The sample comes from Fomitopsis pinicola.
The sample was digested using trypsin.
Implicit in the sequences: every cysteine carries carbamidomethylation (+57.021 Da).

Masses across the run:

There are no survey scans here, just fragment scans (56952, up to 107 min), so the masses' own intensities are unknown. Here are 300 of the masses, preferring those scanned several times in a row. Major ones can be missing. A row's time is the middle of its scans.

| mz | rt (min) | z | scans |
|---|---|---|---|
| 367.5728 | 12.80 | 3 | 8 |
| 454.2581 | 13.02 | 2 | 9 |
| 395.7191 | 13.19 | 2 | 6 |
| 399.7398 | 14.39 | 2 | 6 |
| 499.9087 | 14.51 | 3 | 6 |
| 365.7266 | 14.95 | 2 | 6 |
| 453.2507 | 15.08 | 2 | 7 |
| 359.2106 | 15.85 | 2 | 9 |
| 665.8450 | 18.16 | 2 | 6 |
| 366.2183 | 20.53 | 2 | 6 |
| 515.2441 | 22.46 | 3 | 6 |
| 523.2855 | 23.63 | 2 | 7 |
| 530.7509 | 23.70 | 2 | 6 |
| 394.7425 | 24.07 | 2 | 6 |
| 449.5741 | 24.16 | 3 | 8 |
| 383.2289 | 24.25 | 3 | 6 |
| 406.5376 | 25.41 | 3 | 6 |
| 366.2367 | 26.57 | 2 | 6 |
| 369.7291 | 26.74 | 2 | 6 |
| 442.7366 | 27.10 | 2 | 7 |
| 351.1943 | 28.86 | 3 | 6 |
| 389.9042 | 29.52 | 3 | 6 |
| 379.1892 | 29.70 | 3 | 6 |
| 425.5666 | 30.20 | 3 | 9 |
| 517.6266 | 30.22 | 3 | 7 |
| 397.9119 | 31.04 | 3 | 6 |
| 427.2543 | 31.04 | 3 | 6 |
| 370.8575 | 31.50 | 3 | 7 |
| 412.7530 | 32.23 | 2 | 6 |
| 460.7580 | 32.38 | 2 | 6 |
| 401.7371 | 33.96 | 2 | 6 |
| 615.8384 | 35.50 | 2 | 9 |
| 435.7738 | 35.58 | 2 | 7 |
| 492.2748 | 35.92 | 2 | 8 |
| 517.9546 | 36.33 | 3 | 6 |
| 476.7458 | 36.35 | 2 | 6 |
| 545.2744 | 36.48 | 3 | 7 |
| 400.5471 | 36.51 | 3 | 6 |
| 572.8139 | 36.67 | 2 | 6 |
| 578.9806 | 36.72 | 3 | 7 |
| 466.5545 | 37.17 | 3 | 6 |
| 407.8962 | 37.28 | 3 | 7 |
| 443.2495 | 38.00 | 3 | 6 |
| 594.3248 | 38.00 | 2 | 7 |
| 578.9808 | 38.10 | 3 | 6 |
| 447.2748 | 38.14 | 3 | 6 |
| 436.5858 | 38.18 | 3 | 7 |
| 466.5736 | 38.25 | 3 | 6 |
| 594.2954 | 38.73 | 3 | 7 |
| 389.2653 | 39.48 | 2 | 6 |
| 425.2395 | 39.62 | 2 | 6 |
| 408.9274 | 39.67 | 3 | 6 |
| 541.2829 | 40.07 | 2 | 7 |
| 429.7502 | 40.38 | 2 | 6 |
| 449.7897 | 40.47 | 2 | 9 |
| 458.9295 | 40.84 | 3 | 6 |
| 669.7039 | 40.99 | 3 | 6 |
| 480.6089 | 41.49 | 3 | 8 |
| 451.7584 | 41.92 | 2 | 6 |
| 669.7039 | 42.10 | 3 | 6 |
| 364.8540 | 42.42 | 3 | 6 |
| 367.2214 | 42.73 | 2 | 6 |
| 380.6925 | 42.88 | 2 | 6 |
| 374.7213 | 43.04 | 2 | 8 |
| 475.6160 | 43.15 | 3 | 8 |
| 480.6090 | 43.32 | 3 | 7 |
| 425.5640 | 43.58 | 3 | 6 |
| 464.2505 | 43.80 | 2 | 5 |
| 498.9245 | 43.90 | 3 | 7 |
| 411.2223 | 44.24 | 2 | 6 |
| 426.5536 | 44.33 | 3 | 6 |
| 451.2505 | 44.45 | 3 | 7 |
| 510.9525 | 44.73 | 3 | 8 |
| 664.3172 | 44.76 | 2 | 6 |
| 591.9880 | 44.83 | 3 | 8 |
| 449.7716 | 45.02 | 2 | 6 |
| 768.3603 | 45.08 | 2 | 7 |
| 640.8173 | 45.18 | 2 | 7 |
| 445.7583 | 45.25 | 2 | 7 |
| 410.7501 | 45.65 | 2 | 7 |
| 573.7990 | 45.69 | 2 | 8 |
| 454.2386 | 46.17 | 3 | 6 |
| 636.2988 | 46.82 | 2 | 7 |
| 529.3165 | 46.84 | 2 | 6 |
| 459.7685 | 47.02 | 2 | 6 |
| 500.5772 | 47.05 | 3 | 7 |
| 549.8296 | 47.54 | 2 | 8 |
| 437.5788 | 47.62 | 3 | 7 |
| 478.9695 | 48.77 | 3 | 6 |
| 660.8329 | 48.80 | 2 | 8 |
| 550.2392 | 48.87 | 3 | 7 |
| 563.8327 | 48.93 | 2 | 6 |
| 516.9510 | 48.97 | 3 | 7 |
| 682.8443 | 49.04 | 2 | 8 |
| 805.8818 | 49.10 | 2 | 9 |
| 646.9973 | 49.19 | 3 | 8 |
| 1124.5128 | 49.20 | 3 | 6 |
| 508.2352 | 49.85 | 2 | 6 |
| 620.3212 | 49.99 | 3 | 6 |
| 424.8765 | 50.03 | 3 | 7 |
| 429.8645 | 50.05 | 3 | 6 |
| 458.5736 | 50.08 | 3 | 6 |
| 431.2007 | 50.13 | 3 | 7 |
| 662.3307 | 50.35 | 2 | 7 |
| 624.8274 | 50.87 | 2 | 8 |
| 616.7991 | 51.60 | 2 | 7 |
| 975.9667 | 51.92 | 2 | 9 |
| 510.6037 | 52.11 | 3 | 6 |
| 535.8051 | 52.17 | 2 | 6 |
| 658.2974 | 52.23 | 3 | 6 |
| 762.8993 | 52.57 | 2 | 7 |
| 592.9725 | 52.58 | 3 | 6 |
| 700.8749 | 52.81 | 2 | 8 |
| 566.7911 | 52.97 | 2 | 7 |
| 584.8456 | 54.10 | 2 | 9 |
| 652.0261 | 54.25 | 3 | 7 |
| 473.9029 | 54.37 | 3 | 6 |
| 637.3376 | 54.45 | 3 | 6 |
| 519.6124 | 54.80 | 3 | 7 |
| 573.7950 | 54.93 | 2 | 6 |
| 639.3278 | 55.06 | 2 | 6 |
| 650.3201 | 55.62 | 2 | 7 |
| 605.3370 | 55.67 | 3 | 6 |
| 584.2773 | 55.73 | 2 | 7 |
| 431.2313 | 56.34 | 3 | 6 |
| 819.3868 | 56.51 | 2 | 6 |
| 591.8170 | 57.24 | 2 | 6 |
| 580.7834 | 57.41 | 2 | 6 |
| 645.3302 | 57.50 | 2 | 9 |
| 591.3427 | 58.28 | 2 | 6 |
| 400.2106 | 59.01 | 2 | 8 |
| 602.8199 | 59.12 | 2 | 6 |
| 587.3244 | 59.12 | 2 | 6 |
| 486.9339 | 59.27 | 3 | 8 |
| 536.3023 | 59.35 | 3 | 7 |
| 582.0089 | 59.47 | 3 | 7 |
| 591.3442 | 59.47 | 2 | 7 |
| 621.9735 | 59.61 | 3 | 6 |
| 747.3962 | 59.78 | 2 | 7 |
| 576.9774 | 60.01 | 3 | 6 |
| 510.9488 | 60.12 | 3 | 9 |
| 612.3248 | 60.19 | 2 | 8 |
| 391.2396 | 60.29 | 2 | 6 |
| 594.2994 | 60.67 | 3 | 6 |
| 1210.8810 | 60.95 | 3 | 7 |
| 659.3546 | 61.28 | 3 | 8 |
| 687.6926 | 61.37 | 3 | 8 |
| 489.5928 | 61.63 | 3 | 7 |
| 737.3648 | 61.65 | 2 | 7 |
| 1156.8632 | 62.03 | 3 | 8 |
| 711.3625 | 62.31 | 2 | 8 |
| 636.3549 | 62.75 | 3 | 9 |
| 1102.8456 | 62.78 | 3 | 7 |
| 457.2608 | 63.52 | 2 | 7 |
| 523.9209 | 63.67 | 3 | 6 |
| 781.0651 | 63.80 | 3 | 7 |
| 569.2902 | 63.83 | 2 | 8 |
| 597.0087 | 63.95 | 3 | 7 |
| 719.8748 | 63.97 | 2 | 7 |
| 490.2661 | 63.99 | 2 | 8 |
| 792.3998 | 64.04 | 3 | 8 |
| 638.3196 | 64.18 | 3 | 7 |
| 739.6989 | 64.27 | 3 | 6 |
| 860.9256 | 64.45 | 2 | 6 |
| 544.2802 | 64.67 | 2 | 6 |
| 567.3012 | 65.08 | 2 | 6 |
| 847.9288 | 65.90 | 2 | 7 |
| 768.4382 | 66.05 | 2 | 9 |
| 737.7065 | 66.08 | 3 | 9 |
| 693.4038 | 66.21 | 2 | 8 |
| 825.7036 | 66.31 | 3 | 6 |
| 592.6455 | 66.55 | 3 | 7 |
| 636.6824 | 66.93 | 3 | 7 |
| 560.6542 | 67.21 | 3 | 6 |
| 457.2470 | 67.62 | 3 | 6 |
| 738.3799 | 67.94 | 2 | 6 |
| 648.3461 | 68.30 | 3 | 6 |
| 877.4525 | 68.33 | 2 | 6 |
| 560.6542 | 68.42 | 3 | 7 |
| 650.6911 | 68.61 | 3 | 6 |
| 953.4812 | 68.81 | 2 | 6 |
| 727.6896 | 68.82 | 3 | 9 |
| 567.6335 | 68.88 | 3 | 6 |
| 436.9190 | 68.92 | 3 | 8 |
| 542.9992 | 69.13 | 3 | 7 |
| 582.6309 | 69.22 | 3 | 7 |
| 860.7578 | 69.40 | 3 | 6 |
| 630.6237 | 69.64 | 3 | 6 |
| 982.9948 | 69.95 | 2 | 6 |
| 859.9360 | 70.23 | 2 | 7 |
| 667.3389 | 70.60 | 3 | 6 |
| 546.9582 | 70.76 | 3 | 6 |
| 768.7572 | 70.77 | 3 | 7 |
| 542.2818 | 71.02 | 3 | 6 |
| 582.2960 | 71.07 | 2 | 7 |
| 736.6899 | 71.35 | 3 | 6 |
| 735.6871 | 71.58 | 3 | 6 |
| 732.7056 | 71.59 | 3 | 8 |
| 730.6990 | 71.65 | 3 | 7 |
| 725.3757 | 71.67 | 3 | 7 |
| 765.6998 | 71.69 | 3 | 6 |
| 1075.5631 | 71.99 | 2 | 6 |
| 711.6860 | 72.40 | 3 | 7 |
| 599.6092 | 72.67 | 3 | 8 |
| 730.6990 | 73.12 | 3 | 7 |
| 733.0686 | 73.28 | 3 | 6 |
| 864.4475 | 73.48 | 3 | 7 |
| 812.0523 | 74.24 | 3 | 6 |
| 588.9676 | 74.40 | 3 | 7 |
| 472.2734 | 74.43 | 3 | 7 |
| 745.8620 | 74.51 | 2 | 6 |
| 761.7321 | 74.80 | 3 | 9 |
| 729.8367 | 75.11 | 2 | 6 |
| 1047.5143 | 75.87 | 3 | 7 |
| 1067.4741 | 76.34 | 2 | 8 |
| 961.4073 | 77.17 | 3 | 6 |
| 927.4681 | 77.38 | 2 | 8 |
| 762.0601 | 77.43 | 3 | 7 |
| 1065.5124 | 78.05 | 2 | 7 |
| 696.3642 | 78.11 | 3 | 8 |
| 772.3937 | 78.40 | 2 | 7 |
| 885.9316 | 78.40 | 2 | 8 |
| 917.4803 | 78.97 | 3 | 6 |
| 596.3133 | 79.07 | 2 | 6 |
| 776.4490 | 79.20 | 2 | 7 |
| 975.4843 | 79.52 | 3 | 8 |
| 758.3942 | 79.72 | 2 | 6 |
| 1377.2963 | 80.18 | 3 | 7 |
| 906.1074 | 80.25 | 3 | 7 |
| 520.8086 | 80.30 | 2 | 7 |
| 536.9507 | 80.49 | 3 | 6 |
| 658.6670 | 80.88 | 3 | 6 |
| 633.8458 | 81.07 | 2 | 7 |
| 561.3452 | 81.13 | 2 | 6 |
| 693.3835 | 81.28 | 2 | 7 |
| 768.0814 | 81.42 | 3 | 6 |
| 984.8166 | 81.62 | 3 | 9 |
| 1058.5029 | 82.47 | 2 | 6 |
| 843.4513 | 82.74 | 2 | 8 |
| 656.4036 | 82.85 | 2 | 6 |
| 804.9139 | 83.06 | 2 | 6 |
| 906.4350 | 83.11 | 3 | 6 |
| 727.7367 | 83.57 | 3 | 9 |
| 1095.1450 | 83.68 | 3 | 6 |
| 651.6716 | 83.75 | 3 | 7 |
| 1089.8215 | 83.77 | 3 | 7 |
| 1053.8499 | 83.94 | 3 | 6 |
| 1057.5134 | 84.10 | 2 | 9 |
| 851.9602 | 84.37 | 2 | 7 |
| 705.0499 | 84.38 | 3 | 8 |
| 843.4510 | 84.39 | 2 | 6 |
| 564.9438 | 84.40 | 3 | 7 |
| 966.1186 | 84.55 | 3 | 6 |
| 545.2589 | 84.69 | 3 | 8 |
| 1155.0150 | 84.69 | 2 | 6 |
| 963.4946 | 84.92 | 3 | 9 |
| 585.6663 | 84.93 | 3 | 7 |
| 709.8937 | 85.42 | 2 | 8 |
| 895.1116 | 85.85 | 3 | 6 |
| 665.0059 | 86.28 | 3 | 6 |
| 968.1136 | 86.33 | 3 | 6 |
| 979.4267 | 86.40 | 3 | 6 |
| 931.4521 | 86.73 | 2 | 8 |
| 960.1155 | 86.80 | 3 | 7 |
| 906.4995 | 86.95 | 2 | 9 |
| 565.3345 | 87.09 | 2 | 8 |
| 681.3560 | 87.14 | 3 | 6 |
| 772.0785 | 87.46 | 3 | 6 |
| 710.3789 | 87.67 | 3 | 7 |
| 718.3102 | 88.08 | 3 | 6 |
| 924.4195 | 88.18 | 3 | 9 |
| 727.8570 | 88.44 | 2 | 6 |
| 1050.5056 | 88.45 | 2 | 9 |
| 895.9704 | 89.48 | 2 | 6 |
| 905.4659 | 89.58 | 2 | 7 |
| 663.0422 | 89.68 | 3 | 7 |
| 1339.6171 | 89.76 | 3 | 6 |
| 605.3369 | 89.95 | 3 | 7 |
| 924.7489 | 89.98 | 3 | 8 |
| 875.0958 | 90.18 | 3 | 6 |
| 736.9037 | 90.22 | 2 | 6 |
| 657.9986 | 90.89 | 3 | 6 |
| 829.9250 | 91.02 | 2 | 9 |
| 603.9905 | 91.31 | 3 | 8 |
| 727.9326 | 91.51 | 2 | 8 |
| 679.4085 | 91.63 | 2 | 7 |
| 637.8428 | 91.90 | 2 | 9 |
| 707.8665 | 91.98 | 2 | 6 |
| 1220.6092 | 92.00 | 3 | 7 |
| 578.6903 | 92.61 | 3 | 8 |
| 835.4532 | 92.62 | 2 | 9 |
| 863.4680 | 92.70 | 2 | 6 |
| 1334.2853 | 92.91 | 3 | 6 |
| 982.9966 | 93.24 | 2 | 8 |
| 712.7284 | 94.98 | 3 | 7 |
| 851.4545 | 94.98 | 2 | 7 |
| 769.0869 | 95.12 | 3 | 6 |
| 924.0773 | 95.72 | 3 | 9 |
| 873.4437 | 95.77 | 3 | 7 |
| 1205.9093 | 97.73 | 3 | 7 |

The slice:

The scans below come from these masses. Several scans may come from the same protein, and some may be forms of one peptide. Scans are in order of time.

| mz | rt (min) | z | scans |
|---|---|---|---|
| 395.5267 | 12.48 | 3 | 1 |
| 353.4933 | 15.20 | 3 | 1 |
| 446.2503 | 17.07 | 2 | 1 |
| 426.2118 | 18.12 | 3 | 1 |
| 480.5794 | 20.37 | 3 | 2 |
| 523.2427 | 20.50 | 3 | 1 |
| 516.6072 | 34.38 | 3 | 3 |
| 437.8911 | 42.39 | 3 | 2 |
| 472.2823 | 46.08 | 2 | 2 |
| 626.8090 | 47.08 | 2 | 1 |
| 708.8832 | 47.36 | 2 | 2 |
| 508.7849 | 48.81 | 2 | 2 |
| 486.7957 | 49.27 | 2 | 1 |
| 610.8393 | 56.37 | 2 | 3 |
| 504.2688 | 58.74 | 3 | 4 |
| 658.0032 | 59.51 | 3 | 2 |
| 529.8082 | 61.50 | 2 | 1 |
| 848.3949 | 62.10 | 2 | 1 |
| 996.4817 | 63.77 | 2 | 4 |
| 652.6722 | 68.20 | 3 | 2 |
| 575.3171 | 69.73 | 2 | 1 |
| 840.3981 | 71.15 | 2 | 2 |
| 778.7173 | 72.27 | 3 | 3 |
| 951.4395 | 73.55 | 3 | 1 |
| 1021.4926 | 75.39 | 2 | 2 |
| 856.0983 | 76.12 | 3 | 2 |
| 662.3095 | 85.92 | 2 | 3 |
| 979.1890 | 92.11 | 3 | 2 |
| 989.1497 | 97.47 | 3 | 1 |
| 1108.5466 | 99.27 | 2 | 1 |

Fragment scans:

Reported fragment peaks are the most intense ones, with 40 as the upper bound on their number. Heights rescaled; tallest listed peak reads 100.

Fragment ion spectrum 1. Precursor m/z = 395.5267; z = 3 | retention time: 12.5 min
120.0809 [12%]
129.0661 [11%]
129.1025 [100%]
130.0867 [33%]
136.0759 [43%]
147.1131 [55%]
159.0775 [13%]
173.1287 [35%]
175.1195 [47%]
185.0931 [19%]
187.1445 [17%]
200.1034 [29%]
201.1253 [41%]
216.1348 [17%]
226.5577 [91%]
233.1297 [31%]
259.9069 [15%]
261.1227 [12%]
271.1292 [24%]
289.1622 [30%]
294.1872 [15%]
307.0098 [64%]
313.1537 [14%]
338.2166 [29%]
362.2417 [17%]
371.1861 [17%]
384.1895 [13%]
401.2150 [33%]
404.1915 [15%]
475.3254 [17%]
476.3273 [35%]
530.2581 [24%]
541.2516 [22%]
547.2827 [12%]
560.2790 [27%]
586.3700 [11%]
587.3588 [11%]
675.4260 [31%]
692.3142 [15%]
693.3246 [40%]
Matched peaks:
- y1, 175.12
- y4 2+, 271.13
- y2, 289.16
- y6 2+, 371.19
- y3, 404.19
- y4, 541.25
Match: QDSLTVHDNR
Assignment confidence: 0.90
Could also be: -

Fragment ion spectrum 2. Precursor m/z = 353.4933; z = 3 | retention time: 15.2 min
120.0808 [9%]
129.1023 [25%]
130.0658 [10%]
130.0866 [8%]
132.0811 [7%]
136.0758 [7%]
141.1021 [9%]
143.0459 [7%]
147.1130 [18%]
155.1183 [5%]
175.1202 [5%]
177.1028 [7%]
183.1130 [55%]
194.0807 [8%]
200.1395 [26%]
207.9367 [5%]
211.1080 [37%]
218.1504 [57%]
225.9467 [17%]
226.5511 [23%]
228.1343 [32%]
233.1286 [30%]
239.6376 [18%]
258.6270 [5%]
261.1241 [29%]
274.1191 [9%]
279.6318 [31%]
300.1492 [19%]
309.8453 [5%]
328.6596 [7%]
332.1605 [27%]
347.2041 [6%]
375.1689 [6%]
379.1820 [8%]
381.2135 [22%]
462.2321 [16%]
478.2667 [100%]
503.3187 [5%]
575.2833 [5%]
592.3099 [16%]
Matched peaks:
- y1, 175.12
- a2, 274.12
- y5 2+, 300.15
- y6 2+, 328.66
- y3, 347.20
- a3, 375.17
- y7 2+, 379.18
- y4, 462.23
Match: DWTGHDTAR
Assignment confidence: 0.90
Could also be: -

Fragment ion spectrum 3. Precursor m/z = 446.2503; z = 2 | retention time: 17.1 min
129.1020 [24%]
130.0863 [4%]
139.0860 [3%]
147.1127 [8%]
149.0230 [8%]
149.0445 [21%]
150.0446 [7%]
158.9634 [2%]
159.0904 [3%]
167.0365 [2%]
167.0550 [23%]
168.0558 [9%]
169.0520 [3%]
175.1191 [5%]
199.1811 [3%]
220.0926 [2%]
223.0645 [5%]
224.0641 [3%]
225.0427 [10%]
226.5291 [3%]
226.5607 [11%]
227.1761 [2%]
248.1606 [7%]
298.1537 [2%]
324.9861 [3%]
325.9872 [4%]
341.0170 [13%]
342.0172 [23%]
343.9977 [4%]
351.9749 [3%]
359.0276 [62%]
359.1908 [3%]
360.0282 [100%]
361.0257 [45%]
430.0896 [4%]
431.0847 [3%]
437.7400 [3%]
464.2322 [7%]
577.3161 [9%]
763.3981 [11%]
Matched peaks:
- y1-H2O, 129.10
- y1-NH3, 130.09
- y1, 147.11
- imm. W, 159.09
- y2, 248.16
- b2-NH3, 298.15
- y3-H2O, 359.19
- precursor-NH3 2+, 437.74
- y4, 464.23
- y5, 577.32
- y6, 763.40
Match: KWLSETK
Assignment confidence: 0.90
Could also be: -

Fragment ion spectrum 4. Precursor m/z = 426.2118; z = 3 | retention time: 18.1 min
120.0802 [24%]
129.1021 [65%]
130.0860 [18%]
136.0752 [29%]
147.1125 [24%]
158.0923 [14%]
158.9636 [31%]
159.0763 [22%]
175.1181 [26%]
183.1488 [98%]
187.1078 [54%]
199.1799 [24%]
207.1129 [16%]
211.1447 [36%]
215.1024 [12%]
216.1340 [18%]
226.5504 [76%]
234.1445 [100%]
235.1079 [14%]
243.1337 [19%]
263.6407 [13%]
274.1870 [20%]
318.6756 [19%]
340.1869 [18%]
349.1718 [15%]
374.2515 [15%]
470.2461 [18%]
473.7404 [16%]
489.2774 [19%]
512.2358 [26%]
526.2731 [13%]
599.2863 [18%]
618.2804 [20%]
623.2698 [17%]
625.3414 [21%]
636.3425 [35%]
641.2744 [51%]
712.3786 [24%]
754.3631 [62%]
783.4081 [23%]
Matched peaks:
- imm. Y, 136.08
- y1-NH3, 158.09
- b2, 159.08
- y1, 175.12
- y4, 470.25
- y8 2+, 473.74
- y5, 599.29
- y6, 712.38
- y7, 783.41
Match: TGTAYALEHGTR
Assignment confidence: 0.90
Could also be: -

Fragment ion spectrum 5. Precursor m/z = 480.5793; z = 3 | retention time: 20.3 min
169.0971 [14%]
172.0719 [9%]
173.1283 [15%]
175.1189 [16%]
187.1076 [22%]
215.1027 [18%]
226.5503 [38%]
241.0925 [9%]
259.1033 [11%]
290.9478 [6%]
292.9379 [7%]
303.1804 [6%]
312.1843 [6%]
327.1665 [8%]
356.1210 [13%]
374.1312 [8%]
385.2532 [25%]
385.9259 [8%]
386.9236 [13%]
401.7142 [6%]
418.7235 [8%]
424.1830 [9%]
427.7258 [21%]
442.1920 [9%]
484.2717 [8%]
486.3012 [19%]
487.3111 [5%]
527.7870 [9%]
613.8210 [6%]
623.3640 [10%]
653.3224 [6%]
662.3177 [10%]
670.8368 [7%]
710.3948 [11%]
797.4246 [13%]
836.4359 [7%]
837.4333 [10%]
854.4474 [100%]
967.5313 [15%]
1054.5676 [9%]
Matched peaks:
- GN internal, 172.07
- y1, 175.12
- a2, 187.11
- b2, 215.10
- GNS-H2O internal, 241.09
- GNS internal, 259.10
- y5-H2O 2+, 303.18
- y5 2+, 312.18
- DGNS internal, 374.13
- y3, 385.25
- y8-H2O 2+, 418.72
- y8 2+, 427.73
- y9 2+, 484.27
- y4, 486.30
- y10 2+, 527.79
- y5, 623.36
- y13-NH3 2+, 662.32
- y13 2+, 670.84
- y6, 710.39
- y7, 797.42
- y8-H2O, 836.44
- y8-NH3, 837.43
- y8, 854.45
- y9, 967.53
- y10, 1054.57
Match: VDGNSIGSSHTPIR
Assignment confidence: 0.99
Could also be: -

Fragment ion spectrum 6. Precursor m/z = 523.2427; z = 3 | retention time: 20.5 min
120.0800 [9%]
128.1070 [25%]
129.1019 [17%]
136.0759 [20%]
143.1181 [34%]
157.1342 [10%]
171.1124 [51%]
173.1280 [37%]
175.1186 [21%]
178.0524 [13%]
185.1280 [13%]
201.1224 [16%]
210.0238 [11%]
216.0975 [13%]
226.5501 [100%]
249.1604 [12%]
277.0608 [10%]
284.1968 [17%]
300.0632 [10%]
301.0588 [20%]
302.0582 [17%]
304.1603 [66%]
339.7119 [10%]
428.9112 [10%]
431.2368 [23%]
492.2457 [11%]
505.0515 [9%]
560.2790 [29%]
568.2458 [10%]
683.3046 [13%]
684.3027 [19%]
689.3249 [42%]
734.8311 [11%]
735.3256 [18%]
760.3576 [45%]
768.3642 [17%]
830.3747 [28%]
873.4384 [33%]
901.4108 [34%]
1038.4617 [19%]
Matched peaks:
- imm. F, 120.08
- imm. Y, 136.08
- a2, 173.13
- y1, 175.12
- b2, 201.12
- y2, 304.16
- y9-NH3 2+, 568.25
- y5, 683.30
- y11 2+, 684.30
- y12 2+, 734.83
- y6, 830.37
- y7, 901.41
- y8, 1038.46
Match: VTSQNHAFTYDER
Assignment confidence: 0.99
Could also be: -
Looks chimeric with: AVLAEEGAAGR (2+), giving b2 171.11, b3 284.20, y5 431.24, y6 560.28, y7 689.32, y8 760.36, y9 873.44

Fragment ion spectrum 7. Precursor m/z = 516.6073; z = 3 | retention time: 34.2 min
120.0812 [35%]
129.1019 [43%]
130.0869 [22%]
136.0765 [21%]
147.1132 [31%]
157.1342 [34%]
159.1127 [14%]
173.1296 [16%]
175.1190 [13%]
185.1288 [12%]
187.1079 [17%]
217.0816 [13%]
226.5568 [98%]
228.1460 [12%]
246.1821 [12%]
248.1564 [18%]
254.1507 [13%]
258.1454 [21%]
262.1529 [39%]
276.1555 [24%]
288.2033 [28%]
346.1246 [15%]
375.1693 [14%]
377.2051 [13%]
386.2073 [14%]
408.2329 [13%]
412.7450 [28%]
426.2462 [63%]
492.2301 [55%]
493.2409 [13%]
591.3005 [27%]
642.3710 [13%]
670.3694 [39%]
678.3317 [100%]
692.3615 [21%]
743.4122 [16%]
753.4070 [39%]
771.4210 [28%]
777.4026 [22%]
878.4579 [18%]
Matched peaks:
- imm. F, 120.08
- y1-H2O, 129.10
- y1-NH3, 130.09
- y1, 147.11
- VS-CO internal, 159.11
- VS internal, 187.11
- SE internal, 217.08
- b2, 228.15
- y2-H2O, 258.15
- b5 2+, 262.15
- y2, 276.16
- SEE internal, 346.12
- b7-H2O 2+, 377.21
- b7 2+, 386.21
- b4-H2O, 408.23
- b4, 426.25
- y4, 492.23
- y5, 591.30
- a6, 642.37
- b6, 670.37
- y6, 678.33
- b7-H2O, 753.41
- b7, 771.42
- y7, 777.40
Match: ARPTPFTVSVSEEK
Assignment confidence: 0.99
Could also be: -

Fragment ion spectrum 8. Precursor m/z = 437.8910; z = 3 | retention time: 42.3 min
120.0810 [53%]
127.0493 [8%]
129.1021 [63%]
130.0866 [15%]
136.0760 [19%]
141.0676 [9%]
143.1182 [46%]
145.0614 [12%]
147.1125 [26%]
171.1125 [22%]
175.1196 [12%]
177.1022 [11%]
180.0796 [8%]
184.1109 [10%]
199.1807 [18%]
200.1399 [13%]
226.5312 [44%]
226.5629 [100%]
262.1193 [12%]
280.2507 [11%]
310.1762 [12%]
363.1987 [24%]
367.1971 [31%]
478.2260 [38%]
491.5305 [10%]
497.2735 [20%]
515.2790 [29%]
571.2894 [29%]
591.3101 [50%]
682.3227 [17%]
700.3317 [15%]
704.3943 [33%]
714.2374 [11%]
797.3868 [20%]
Matched peaks:
- imm. F, 120.08
- y1-H2O, 129.10
- y1-NH3, 130.09
- imm. Y, 136.08
- a2, 145.06
- y1, 147.11
- GFG internal, 262.12
- y2, 310.18
- y3, 367.20
- b5-H2O, 497.27
- b5, 515.28
- y5, 571.29
- y6-H2O, 682.32
- y6, 700.33
- y7, 797.39
Match: DGTKLPEGFGYK
Assignment confidence: 0.99
Could also be: -
Looks chimeric with: GLLLDTSR (2+), giving b2 171.11, y1 175.12, y3 363.20, y4 478.23, y5 591.31, y6 704.39

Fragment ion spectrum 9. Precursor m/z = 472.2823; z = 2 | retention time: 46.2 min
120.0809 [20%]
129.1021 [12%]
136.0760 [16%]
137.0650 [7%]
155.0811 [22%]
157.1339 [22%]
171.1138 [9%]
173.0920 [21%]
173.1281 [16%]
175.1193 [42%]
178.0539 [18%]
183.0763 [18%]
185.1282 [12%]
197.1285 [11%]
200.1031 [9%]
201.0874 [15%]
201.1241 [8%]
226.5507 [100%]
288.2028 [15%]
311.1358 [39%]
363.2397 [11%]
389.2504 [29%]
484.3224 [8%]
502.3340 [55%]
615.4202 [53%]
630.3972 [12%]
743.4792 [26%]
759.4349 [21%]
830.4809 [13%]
Matched peaks:
- a2, 173.09
- y1, 175.12
- b2-H2O, 183.08
- AQ internal, 200.10
- b2, 201.09
- y2, 288.20
- b3-H2O, 311.14
- y6-H2O 2+, 363.24
- y3, 389.25
- y4-H2O, 484.32
- y4, 502.33
- y5, 615.42
- y6, 743.48
Match: EAQILTLR
Assignment confidence: 0.99
Could also be: -

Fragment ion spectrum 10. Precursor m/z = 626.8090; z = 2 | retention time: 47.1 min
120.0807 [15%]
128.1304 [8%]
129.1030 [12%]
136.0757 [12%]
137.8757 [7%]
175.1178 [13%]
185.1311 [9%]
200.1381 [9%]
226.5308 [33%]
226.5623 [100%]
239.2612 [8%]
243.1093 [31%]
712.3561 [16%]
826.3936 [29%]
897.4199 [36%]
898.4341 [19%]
Matched peaks:
- imm. F, 120.08
- y1, 175.12
- b3, 243.11
- y6, 712.36
- y7, 826.39
- y8, 897.42
Match: AGNLANSMATFR
Assignment confidence: 0.90
Could also be: -

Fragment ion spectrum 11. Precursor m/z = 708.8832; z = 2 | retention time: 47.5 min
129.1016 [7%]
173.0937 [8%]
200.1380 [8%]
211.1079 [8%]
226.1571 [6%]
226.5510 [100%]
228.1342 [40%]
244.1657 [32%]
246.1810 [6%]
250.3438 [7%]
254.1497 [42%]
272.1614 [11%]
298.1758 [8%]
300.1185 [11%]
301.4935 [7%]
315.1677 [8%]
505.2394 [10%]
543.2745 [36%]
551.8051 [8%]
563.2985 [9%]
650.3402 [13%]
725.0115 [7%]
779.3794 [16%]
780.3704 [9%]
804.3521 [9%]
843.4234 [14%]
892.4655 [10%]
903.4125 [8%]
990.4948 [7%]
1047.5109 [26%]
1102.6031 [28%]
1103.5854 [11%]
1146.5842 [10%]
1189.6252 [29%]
Matched peaks:
- y1-H2O, 129.10
- a2, 200.14
- b2-NH3, 211.11
- b2, 228.13
- SPL internal, 298.18
- b3, 315.17
- y10 2+, 551.81
- y5, 563.30
- y6, 650.34
- y7, 779.38
- y8, 892.47
- y10, 1102.60
- y11, 1189.63
Match: VQSPLLESSSIEK
Assignment confidence: 0.99
Could also be: -

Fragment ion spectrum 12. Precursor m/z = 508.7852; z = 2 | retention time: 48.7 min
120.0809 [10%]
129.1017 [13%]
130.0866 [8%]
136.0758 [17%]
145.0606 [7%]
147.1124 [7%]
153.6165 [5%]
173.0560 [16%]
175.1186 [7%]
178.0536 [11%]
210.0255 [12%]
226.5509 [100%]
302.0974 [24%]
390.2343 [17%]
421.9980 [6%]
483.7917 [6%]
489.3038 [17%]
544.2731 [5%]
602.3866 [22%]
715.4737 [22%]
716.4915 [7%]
Matched peaks:
- y1-H2O, 129.10
- y1-NH3, 130.09
- a2, 145.06
- y1, 147.11
- b2, 173.06
- b3, 302.10
- y4, 390.23
- y5, 489.30
- y6, 602.39
- y7, 715.47
Match: DGELLVGSVK
Assignment confidence: 0.99
Could also be: -

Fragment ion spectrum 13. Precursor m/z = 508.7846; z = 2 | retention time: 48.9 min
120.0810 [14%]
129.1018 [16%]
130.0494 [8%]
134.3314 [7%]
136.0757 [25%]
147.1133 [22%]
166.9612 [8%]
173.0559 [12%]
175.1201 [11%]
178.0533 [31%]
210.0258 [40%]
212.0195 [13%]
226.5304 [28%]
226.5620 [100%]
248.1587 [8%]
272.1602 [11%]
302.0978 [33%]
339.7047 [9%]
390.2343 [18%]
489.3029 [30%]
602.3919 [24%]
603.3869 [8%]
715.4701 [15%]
The same precursor as scan 12 and at about the same time. The peaks in common include scan 12's b2, b3, y1, y4, y5, y6 and y7.
Matched peaks:
- y1-H2O, 129.10
- y1, 147.11
- b2, 173.06
- b3, 302.10
- y4, 390.23
- y5, 489.30
- y6, 602.39
- y7, 715.47
Match: DGELLVGSVK
Assignment confidence: 0.99
Could also be: -

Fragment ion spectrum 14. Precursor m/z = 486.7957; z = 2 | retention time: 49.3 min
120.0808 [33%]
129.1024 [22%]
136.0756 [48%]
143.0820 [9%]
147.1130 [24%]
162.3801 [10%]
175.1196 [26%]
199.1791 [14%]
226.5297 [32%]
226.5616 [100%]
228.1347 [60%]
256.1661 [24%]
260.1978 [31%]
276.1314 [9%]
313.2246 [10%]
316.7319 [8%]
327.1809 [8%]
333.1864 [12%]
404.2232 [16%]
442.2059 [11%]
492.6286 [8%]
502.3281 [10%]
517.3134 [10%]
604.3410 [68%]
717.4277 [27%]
Matched peaks:
- b2, 143.08
- y1, 175.12
- b3, 256.17
- y3, 333.19
- y4, 404.22
- y5, 517.31
- y6, 604.34
- y7, 717.43
Match: AALLSIAGTR
Assignment confidence: 0.99
Could also be: -

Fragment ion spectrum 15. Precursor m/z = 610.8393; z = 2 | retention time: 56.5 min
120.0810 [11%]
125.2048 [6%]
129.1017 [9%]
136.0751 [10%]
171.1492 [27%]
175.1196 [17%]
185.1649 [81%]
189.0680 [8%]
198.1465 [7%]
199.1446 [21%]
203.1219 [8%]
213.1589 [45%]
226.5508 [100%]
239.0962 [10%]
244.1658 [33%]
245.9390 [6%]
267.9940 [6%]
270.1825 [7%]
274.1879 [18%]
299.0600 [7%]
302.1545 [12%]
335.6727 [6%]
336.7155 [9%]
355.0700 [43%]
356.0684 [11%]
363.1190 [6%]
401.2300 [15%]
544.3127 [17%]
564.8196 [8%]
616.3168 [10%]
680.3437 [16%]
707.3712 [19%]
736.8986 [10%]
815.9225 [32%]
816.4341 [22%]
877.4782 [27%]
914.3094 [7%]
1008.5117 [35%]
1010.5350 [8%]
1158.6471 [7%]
Matched peaks:
- y1-H2O, 129.10
- imm. Y, 136.08
- a2, 185.16
- b2, 213.16
- y2, 244.17
- MGL internal, 302.15
- y6, 544.31
- y7, 707.37
- y9, 877.48
- y10, 1008.51
Match: IVMGLYGGSVPK
Assignment confidence: 0.90
Could also be: -

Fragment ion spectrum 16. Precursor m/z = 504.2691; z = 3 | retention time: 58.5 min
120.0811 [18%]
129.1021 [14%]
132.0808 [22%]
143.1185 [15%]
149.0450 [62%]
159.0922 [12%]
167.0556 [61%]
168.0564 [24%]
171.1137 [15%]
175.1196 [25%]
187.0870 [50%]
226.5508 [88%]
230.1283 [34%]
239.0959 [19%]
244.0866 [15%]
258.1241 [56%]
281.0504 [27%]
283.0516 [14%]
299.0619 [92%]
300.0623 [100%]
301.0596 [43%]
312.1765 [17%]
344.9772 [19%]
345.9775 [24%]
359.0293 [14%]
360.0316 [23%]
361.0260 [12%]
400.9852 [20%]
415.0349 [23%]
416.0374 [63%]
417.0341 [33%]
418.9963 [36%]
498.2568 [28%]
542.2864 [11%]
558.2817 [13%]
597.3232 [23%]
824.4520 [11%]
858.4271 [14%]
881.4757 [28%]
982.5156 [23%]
Matched peaks:
- imm. W, 159.09
- y1, 175.12
- a2, 230.13
- b2, 258.12
- y2, 312.18
- y3, 498.26
- y9 2+, 542.29
- y4, 597.32
- y6, 824.45
- y7, 881.48
- y8, 982.52
Match: AWVATTGNLVWHR
Assignment confidence: 0.99
Could also be: -

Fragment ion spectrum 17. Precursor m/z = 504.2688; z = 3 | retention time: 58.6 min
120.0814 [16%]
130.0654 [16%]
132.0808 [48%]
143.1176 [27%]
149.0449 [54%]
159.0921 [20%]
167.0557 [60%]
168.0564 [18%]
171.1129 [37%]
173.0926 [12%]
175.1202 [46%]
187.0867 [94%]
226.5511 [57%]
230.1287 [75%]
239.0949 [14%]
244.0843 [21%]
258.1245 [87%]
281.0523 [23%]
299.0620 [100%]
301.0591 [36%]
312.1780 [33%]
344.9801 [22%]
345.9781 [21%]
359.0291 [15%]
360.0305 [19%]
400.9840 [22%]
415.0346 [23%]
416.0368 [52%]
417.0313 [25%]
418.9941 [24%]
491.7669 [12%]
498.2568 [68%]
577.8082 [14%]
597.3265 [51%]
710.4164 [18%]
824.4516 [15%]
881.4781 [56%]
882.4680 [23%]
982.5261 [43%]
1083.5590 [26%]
Same precursor as scan 16 and at about the same time. Recurring here: that scan's b2, y1, y2, y3, y4, y6, y7 and y8.
Matched peaks:
- imm. W, 159.09
- y1, 175.12
- a2, 230.13
- b2, 258.12
- y2, 312.18
- y8 2+, 491.77
- y3, 498.26
- y10 2+, 577.81
- y4, 597.33
- y5, 710.42
- y6, 824.45
- y7, 881.48
- y8, 982.53
- y9, 1083.56
Match: AWVATTGNLVWHR
Assignment confidence: 0.99
Could also be: -

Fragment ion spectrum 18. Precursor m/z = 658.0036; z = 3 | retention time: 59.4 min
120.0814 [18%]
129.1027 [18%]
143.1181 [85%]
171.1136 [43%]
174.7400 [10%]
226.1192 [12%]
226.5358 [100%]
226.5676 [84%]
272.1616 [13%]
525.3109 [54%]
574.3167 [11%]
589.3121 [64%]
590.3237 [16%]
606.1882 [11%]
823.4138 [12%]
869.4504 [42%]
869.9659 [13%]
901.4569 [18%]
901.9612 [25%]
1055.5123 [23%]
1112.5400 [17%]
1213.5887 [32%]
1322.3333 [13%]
Matched peaks:
- imm. F, 120.08
- a2, 143.12
- b2, 171.11
- b3, 272.16
- b6, 525.31
- y5, 589.31
- y16-CH4SO 2+, 869.45
- y16 2+, 901.46
- y16 2+ isotope, 901.96
Match: AVTGPVIDRDFPDPGLM[+15.9949]R
Assignment confidence: 0.60
Could also be: -

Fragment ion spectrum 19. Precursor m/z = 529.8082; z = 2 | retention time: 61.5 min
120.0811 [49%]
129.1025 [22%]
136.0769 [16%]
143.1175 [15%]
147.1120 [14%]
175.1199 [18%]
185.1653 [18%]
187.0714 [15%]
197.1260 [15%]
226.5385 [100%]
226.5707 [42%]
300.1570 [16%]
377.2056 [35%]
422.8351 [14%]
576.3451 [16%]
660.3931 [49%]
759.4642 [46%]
Matched peaks:
- y1-H2O, 129.10
- y1, 147.11
- b2, 187.07
- b3, 300.16
- y3, 377.21
- y6, 660.39
- y7, 759.46
Match: ADIVGIITEK
Assignment confidence: 0.99
Could also be: -

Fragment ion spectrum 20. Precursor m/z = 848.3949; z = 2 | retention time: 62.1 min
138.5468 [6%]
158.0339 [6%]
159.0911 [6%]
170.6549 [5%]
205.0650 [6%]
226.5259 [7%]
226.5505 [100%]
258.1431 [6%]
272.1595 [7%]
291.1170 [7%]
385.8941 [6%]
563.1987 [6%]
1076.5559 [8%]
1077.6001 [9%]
Matched peaks:
- imm. W, 159.09
- b2, 205.07
- y10, 1076.56
Match: GM[+15.9949]WSAASICLDNGVAK
Assignment confidence: 0.60
Could also be: -

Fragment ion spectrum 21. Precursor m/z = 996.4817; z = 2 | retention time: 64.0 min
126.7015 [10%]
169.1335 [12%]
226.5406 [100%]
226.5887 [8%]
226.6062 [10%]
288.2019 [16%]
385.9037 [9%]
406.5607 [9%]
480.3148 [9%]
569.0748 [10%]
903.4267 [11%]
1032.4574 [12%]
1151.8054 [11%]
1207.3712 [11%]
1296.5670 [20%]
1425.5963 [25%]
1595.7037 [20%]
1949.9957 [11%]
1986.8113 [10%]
Matched peaks:
- y2, 288.20
- y7, 903.43
- y8, 1032.46
- y10, 1296.57
- y11, 1425.60
- y13, 1595.70
Match: LSPVGIETYENEQEDLR
Assignment confidence: 0.90
Could also be: -

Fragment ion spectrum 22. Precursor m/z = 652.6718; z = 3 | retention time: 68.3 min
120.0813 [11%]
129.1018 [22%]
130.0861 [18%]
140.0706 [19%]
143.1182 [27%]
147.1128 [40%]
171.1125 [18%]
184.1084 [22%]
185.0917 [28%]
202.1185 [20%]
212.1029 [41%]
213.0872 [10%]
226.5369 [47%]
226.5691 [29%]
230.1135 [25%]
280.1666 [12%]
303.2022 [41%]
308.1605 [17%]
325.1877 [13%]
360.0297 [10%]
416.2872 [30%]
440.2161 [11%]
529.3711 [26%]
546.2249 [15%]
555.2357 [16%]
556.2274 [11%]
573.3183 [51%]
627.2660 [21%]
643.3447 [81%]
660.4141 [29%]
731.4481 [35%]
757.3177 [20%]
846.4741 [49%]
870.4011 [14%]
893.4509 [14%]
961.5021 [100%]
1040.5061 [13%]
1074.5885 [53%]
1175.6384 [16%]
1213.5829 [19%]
Matched peaks:
- imm. F, 120.08
- a2, 143.12
- b2, 171.11
- y5, 573.32
- y16 2+, 893.45
Match: AVTGPVIDRDFPDPGLMR
Assignment confidence: 0.60
Could also be: -
Looks chimeric with: QTIDDAMLLGVK (2+), giving y1 147.11, b2 230.11, y3 303.20, y4 416.29, y5 529.37, y6 660.41, y7 731.45, y8 846.47, y9 961.50, y10 1074.59, y11 1175.64

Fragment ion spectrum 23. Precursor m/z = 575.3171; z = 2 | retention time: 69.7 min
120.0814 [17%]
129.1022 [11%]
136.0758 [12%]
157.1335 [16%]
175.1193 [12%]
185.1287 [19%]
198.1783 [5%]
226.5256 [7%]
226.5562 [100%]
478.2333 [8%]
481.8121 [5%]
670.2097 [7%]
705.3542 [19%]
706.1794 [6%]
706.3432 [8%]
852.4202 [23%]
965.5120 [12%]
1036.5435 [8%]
Matched peaks:
- imm. F, 120.08
- a2, 157.13
- y1, 175.12
- b2, 185.13
- y6, 705.35
- y7, 852.42
- y8, 965.51
- y9, 1036.54
Match: LALFNLSESR
Assignment confidence: 0.99
Could also be: -

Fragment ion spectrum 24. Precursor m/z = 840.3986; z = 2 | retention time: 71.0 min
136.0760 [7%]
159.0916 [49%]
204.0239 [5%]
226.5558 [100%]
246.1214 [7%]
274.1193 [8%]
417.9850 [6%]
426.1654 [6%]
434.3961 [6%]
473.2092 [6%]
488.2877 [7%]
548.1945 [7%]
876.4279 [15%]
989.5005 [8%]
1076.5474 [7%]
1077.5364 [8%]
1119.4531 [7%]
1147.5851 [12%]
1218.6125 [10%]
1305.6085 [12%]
Matched peaks:
- imm. W, 159.09
- y5, 488.29
- y8, 876.43
- y9, 989.50
- y10, 1076.55
- y11, 1147.59
- y12, 1218.61
Match: GMWSAASICLDNGVAK
Assignment confidence: 0.90
Could also be: -

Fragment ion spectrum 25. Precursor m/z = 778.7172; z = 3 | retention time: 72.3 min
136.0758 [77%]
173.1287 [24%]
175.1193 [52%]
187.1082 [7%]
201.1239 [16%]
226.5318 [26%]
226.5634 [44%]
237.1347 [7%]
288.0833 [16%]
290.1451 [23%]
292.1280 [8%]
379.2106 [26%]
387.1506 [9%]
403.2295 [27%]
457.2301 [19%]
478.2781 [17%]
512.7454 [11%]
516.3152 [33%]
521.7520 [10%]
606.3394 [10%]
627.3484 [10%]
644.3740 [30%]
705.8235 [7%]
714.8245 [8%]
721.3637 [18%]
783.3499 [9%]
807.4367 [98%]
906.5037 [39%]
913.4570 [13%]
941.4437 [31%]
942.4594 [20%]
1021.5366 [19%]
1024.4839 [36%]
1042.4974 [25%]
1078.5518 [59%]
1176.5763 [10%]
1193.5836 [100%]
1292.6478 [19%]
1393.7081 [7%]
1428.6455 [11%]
Matched peaks:
- imm. Y, 136.08
- TV-CO internal, 173.13
- y1, 175.12
- TV internal, 201.12
- HV internal, 237.13
- DGD internal, 288.08
- y2, 290.15
- YQ internal, 292.13
- b3, 379.21
- VDGD internal, 387.15
- y3, 403.23
- b4, 478.28
- b10-H2O 2+, 512.75
- y4, 516.32
- b10 2+, 521.75
- b6, 606.34
- y5-NH3, 627.35
- y5, 644.37
- b14-H2O 2+, 705.82
- b14 2+, 714.82
- b7, 721.36
- y6, 807.44
- y7, 906.50
- a9, 913.46
- b9, 941.44
- y8, 1021.54
- b10-H2O, 1024.48
- b10, 1042.50
- y9, 1078.55
- y10, 1193.58
- y11, 1292.65
- y12, 1393.71
- b14, 1428.65
Match: LQHVGADGYTVDGDVYQLIDR
Assignment confidence: 0.99
Could also be: -

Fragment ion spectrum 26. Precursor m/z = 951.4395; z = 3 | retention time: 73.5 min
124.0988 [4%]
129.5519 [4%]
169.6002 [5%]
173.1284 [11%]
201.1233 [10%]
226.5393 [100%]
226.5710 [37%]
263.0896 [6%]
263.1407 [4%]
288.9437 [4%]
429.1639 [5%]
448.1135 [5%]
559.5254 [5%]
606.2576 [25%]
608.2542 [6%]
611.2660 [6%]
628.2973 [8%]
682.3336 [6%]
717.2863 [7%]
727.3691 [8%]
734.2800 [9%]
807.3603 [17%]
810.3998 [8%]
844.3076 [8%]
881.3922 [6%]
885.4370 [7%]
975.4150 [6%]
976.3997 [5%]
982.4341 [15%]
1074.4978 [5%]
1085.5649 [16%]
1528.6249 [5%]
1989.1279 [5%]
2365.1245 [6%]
Matched peaks: none
Match: no peptide assigned

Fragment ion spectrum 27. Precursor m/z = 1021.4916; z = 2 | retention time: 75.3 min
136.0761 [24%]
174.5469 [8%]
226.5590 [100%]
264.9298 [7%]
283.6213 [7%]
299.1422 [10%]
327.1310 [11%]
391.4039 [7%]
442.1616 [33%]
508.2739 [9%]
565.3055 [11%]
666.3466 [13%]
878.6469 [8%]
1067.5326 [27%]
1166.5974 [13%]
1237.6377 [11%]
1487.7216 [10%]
Matched peaks:
- imm. Y, 136.08
- a2, 299.14
- b2, 327.13
- b3, 442.16
- y4, 508.27
- y5, 565.31
- y6, 666.35
- y10, 1067.53
- y11, 1166.60
- y12, 1237.64
- y14, 1487.72
Match: YYDISYAVSQSVTGPYTK
Assignment confidence: 0.99
Could also be: -

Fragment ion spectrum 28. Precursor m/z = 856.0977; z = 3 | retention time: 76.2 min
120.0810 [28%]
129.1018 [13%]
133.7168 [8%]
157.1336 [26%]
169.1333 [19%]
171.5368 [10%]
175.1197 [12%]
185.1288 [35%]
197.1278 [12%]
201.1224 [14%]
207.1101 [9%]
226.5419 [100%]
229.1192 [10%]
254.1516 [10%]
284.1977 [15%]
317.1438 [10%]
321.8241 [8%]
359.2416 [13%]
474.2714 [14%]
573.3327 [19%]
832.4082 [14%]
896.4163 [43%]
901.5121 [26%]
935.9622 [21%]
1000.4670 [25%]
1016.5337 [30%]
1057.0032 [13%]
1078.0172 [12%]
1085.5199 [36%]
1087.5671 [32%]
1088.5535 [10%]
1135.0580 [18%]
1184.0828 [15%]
Matched peaks:
- imm. F, 120.08
- y1, 175.12
- b2, 201.12
- y15 2+, 935.96
- y16 2+, 1000.47
- y17 2+, 1057.00
- y18 2+, 1085.52
- y19 2+, 1135.06
Match: LSPVGIETYENEQEDLRFGLTR
Assignment confidence: 0.90
Could also be: -

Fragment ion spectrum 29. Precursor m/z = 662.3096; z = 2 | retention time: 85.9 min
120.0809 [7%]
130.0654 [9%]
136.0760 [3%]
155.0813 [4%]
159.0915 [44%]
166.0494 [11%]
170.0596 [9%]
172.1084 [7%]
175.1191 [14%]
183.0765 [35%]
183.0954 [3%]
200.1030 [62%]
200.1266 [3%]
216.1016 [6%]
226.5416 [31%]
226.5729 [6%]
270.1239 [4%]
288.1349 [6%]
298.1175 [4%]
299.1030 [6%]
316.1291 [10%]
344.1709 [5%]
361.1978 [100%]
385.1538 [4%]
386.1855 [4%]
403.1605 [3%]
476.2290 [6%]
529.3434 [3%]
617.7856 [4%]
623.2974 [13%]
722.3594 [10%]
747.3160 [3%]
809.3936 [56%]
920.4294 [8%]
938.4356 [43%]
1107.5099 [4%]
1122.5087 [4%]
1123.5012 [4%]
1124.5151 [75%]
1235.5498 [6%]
Matched peaks:
- imm. F, 120.08
- imm. W, 159.09
- a2, 172.11
- y1, 175.12
- b2-NH3, 183.08
- b2, 200.10
- WE-CO internal, 288.13
- WE-H2O internal, 298.12
- WE internal, 316.13
- y2-NH3, 344.17
- y2, 361.20
- b3, 386.19
- WES internal, 403.16
- y3, 476.23
- y9-H2O 2+, 617.79
- y4, 623.30
- y5, 722.36
- y6, 809.39
- y7-H2O, 920.43
- y7, 938.44
- y8, 1124.52
- y9-NH3, 1235.55
Match: AQWESVFDWR
Assignment confidence: 0.99
Could also be: -

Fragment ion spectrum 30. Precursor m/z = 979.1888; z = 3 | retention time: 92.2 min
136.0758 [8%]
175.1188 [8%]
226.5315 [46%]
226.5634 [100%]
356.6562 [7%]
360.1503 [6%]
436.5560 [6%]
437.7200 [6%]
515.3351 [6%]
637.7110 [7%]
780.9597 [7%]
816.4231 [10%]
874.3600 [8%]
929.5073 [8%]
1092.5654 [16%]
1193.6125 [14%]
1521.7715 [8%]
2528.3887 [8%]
Matched peaks:
- imm. Y, 136.08
- y1, 175.12
- y5, 515.34
- y8, 816.42
- y9, 929.51
- y10, 1092.57
- y11, 1193.61
- y14, 1521.77
Match: VQDKGFLNTAVIQSQITYIDGEAGVLR
Assignment confidence: 0.90
Could also be: -

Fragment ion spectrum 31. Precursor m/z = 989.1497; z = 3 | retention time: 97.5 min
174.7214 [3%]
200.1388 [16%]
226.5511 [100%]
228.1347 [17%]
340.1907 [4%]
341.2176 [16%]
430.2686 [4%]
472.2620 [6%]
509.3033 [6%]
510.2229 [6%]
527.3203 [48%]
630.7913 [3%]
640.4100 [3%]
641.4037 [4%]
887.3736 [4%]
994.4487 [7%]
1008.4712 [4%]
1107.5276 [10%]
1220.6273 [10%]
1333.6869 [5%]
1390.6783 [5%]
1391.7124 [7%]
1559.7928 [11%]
Matched peaks:
- b10-NH3 2+, 510.22
- b12-H2O 2+, 630.79
- y8, 994.45
- y9, 1107.53
- y10, 1220.63
- y11, 1333.69
- y13, 1559.79
Match: QHTEGGHFAALEQPELLLDDVEDFVR
Assignment confidence: 0.60
Could also be: -

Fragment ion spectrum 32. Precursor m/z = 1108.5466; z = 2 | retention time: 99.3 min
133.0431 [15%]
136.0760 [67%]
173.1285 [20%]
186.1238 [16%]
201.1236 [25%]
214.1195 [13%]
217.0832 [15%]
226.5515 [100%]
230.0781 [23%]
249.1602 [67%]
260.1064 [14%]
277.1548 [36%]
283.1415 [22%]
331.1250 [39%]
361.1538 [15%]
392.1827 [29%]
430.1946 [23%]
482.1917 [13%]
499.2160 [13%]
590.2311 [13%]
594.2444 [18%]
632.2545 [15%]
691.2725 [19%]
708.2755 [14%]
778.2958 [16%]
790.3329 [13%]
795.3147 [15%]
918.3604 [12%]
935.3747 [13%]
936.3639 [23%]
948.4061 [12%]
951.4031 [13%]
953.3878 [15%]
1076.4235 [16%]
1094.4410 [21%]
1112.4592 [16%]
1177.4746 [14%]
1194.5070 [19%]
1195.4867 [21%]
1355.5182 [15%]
Matched peaks:
- y2-H2O, 186.12
- b2, 217.08
- b3, 331.13
Match: DTNGSQFFITTVVTSWLDGK
Assignment confidence: 0.60
Could also be: -

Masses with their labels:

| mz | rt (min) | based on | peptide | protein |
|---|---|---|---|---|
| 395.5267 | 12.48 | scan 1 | QDSLTVHDNR | Citrate synthase (S8E8T8) |
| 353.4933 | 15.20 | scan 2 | DWTGHDTAR | Epoxide hydrolase N-terminal domain-containing protein (S8FI21) |
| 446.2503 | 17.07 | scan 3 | KWLSETK | Epoxide hydrolase N-terminal domain-containing protein (S8FI21) |
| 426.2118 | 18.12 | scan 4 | TGTAYALEHGTR | Epoxide hydrolase N-terminal domain-containing protein (S8FI21) |
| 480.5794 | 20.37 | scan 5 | VDGNSIGSSHTPIR | Arabinanase/levansucrase/invertase (S8EER9) |
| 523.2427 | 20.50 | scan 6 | VTSQNHAFTYDER | Proteasome subunit alpha type (S8EFK8) |
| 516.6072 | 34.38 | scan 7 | ARPTPFTVSVSEEK | Epoxide hydrolase N-terminal domain-containing protein (S8FI21) |
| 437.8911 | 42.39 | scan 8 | DGTKLPEGFGYK | Peptidyl-prolyl cis-trans isomerase (S8G408) |
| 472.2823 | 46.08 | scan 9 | EAQILTLR | Proteasome subunit alpha type (S8EFK8) |
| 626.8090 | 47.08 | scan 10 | AGNLANSMATFR | Uncharacterized protein (S8DPV5) |
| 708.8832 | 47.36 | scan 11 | VQSPLLESSSIEK | Proteasome subunit alpha type (S8EFK8) |
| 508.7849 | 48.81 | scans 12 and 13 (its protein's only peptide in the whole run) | DGELLVGSVK | Ketoacyl-synt-domain-containing protein (A0A165RTB1) (rests on one peptide) |
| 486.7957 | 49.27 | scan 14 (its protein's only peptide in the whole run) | AALLSIAGTR | OPT superfamily oligopeptide transporter (A0A165SEL3) (rests on one peptide) |
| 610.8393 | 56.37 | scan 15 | IVMGLYGGSVPK | Peptidyl-prolyl cis-trans isomerase (S8G408) |
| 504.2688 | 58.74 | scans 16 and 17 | AWVATTGNLVWHR | Epoxide hydrolase N-terminal domain-containing protein (S8FI21) |
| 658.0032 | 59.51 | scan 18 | AVTGPVIDRDFPDPGLM[+15.9949]R (uncertain) | a variant or close relative of Arabinanase/levansucrase/invertase (S8EER9), if the peptide is right |
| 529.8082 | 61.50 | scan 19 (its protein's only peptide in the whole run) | ADIVGIITEK | CoA-transferase family III (S8F4B2) (rests on one peptide) |
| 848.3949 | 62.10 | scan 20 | GM[+15.9949]WSAASICLDNGVAK (uncertain) | a variant or close relative of Arabinanase/levansucrase/invertase (S8EER9), if the peptide is right |
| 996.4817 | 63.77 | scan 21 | LSPVGIETYENEQEDLR | Epoxide hydrolase N-terminal domain-containing protein (S8FI21) |
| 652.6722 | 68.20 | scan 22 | AVTGPVIDRDFPDPGLMR (uncertain) | a variant or close relative of Arabinanase/levansucrase/invertase (S8EER9), if the peptide is right |
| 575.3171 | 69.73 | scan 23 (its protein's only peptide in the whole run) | LALFNLSESR | DNA damage-binding protein 1 (A0A165TRS1) (rests on one peptide) |
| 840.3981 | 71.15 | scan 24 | GMWSAASICLDNGVAK | a variant or close relative of Arabinanase/levansucrase/invertase (S8EER9) |
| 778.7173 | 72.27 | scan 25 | LQHVGADGYTVDGDVYQLIDR | Arabinanase/levansucrase/invertase (S8EER9) |
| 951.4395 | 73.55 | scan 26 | unlabelled | - |
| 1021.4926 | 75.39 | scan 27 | YYDISYAVSQSVTGPYTK | Arabinanase/levansucrase/invertase (S8EER9) |
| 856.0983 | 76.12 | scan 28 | LSPVGIETYENEQEDLRFGLTR | Epoxide hydrolase N-terminal domain-containing protein (S8FI21) |
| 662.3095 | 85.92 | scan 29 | AQWESVFDWR | Epoxide hydrolase N-terminal domain-containing protein (S8FI21) |
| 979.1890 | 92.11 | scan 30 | VQDKGFLNTAVIQSQITYIDGEAGVLR | Citrate synthase (S8E8T8) |
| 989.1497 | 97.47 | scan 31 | QHTEGGHFAALEQPELLLDDVEDFVR (uncertain) | Epoxide hydrolase N-terminal domain-containing protein (S8FI21), if the peptide is right |
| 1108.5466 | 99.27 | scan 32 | DTNGSQFFITTVVTSWLDGK (uncertain) | Peptidyl-prolyl cis-trans isomerase (S8G408), if the peptide is right |

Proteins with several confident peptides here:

- Scans 1 and 30: 2 peptides of Citrate synthase (FOMPIDRAFT_133217, S8E8T8, Fomitopsis schrenkii). These scans cover residues 9-18 and 60-86 of its 473 residues.
- Scans 2, 3, 4, 7, 16, 17, 21, 28 and 29: 8 peptides of Epoxide hydrolase N-terminal domain-containing protein (FOMPIDRAFT_1030016, S8FI21, Fomitopsis schrenkii). These scans cover residues 14-27, 37-75, 170-178, 253-264 and 359-371 of its 401 residues. Scan 31 may belong here too.
- Scans 5, 24, 25 and 27: 4 peptides of Arabinanase/levansucrase/invertase (FOMPIDRAFT_160667, S8EER9, Fomitopsis schrenkii) or of its close relatives. Scans 18, 20 and 22 may belong here too.
- Scans 6, 9 and 11: 3 peptides of Proteasome subunit alpha type (FOMPIDRAFT_1022034, S8EFK8, Fomitopsis schrenkii). These scans cover residues 54-66, 94-106 and 194-201 of its 242 residues.
- Scans 8 and 15: 2 peptides of Peptidyl-prolyl cis-trans isomerase (FOMPIDRAFT_1013814, S8G408, Fomitopsis schrenkii). These scans cover residues 51-62 and 77-88 of its 223 residues. Scan 32 may belong here too.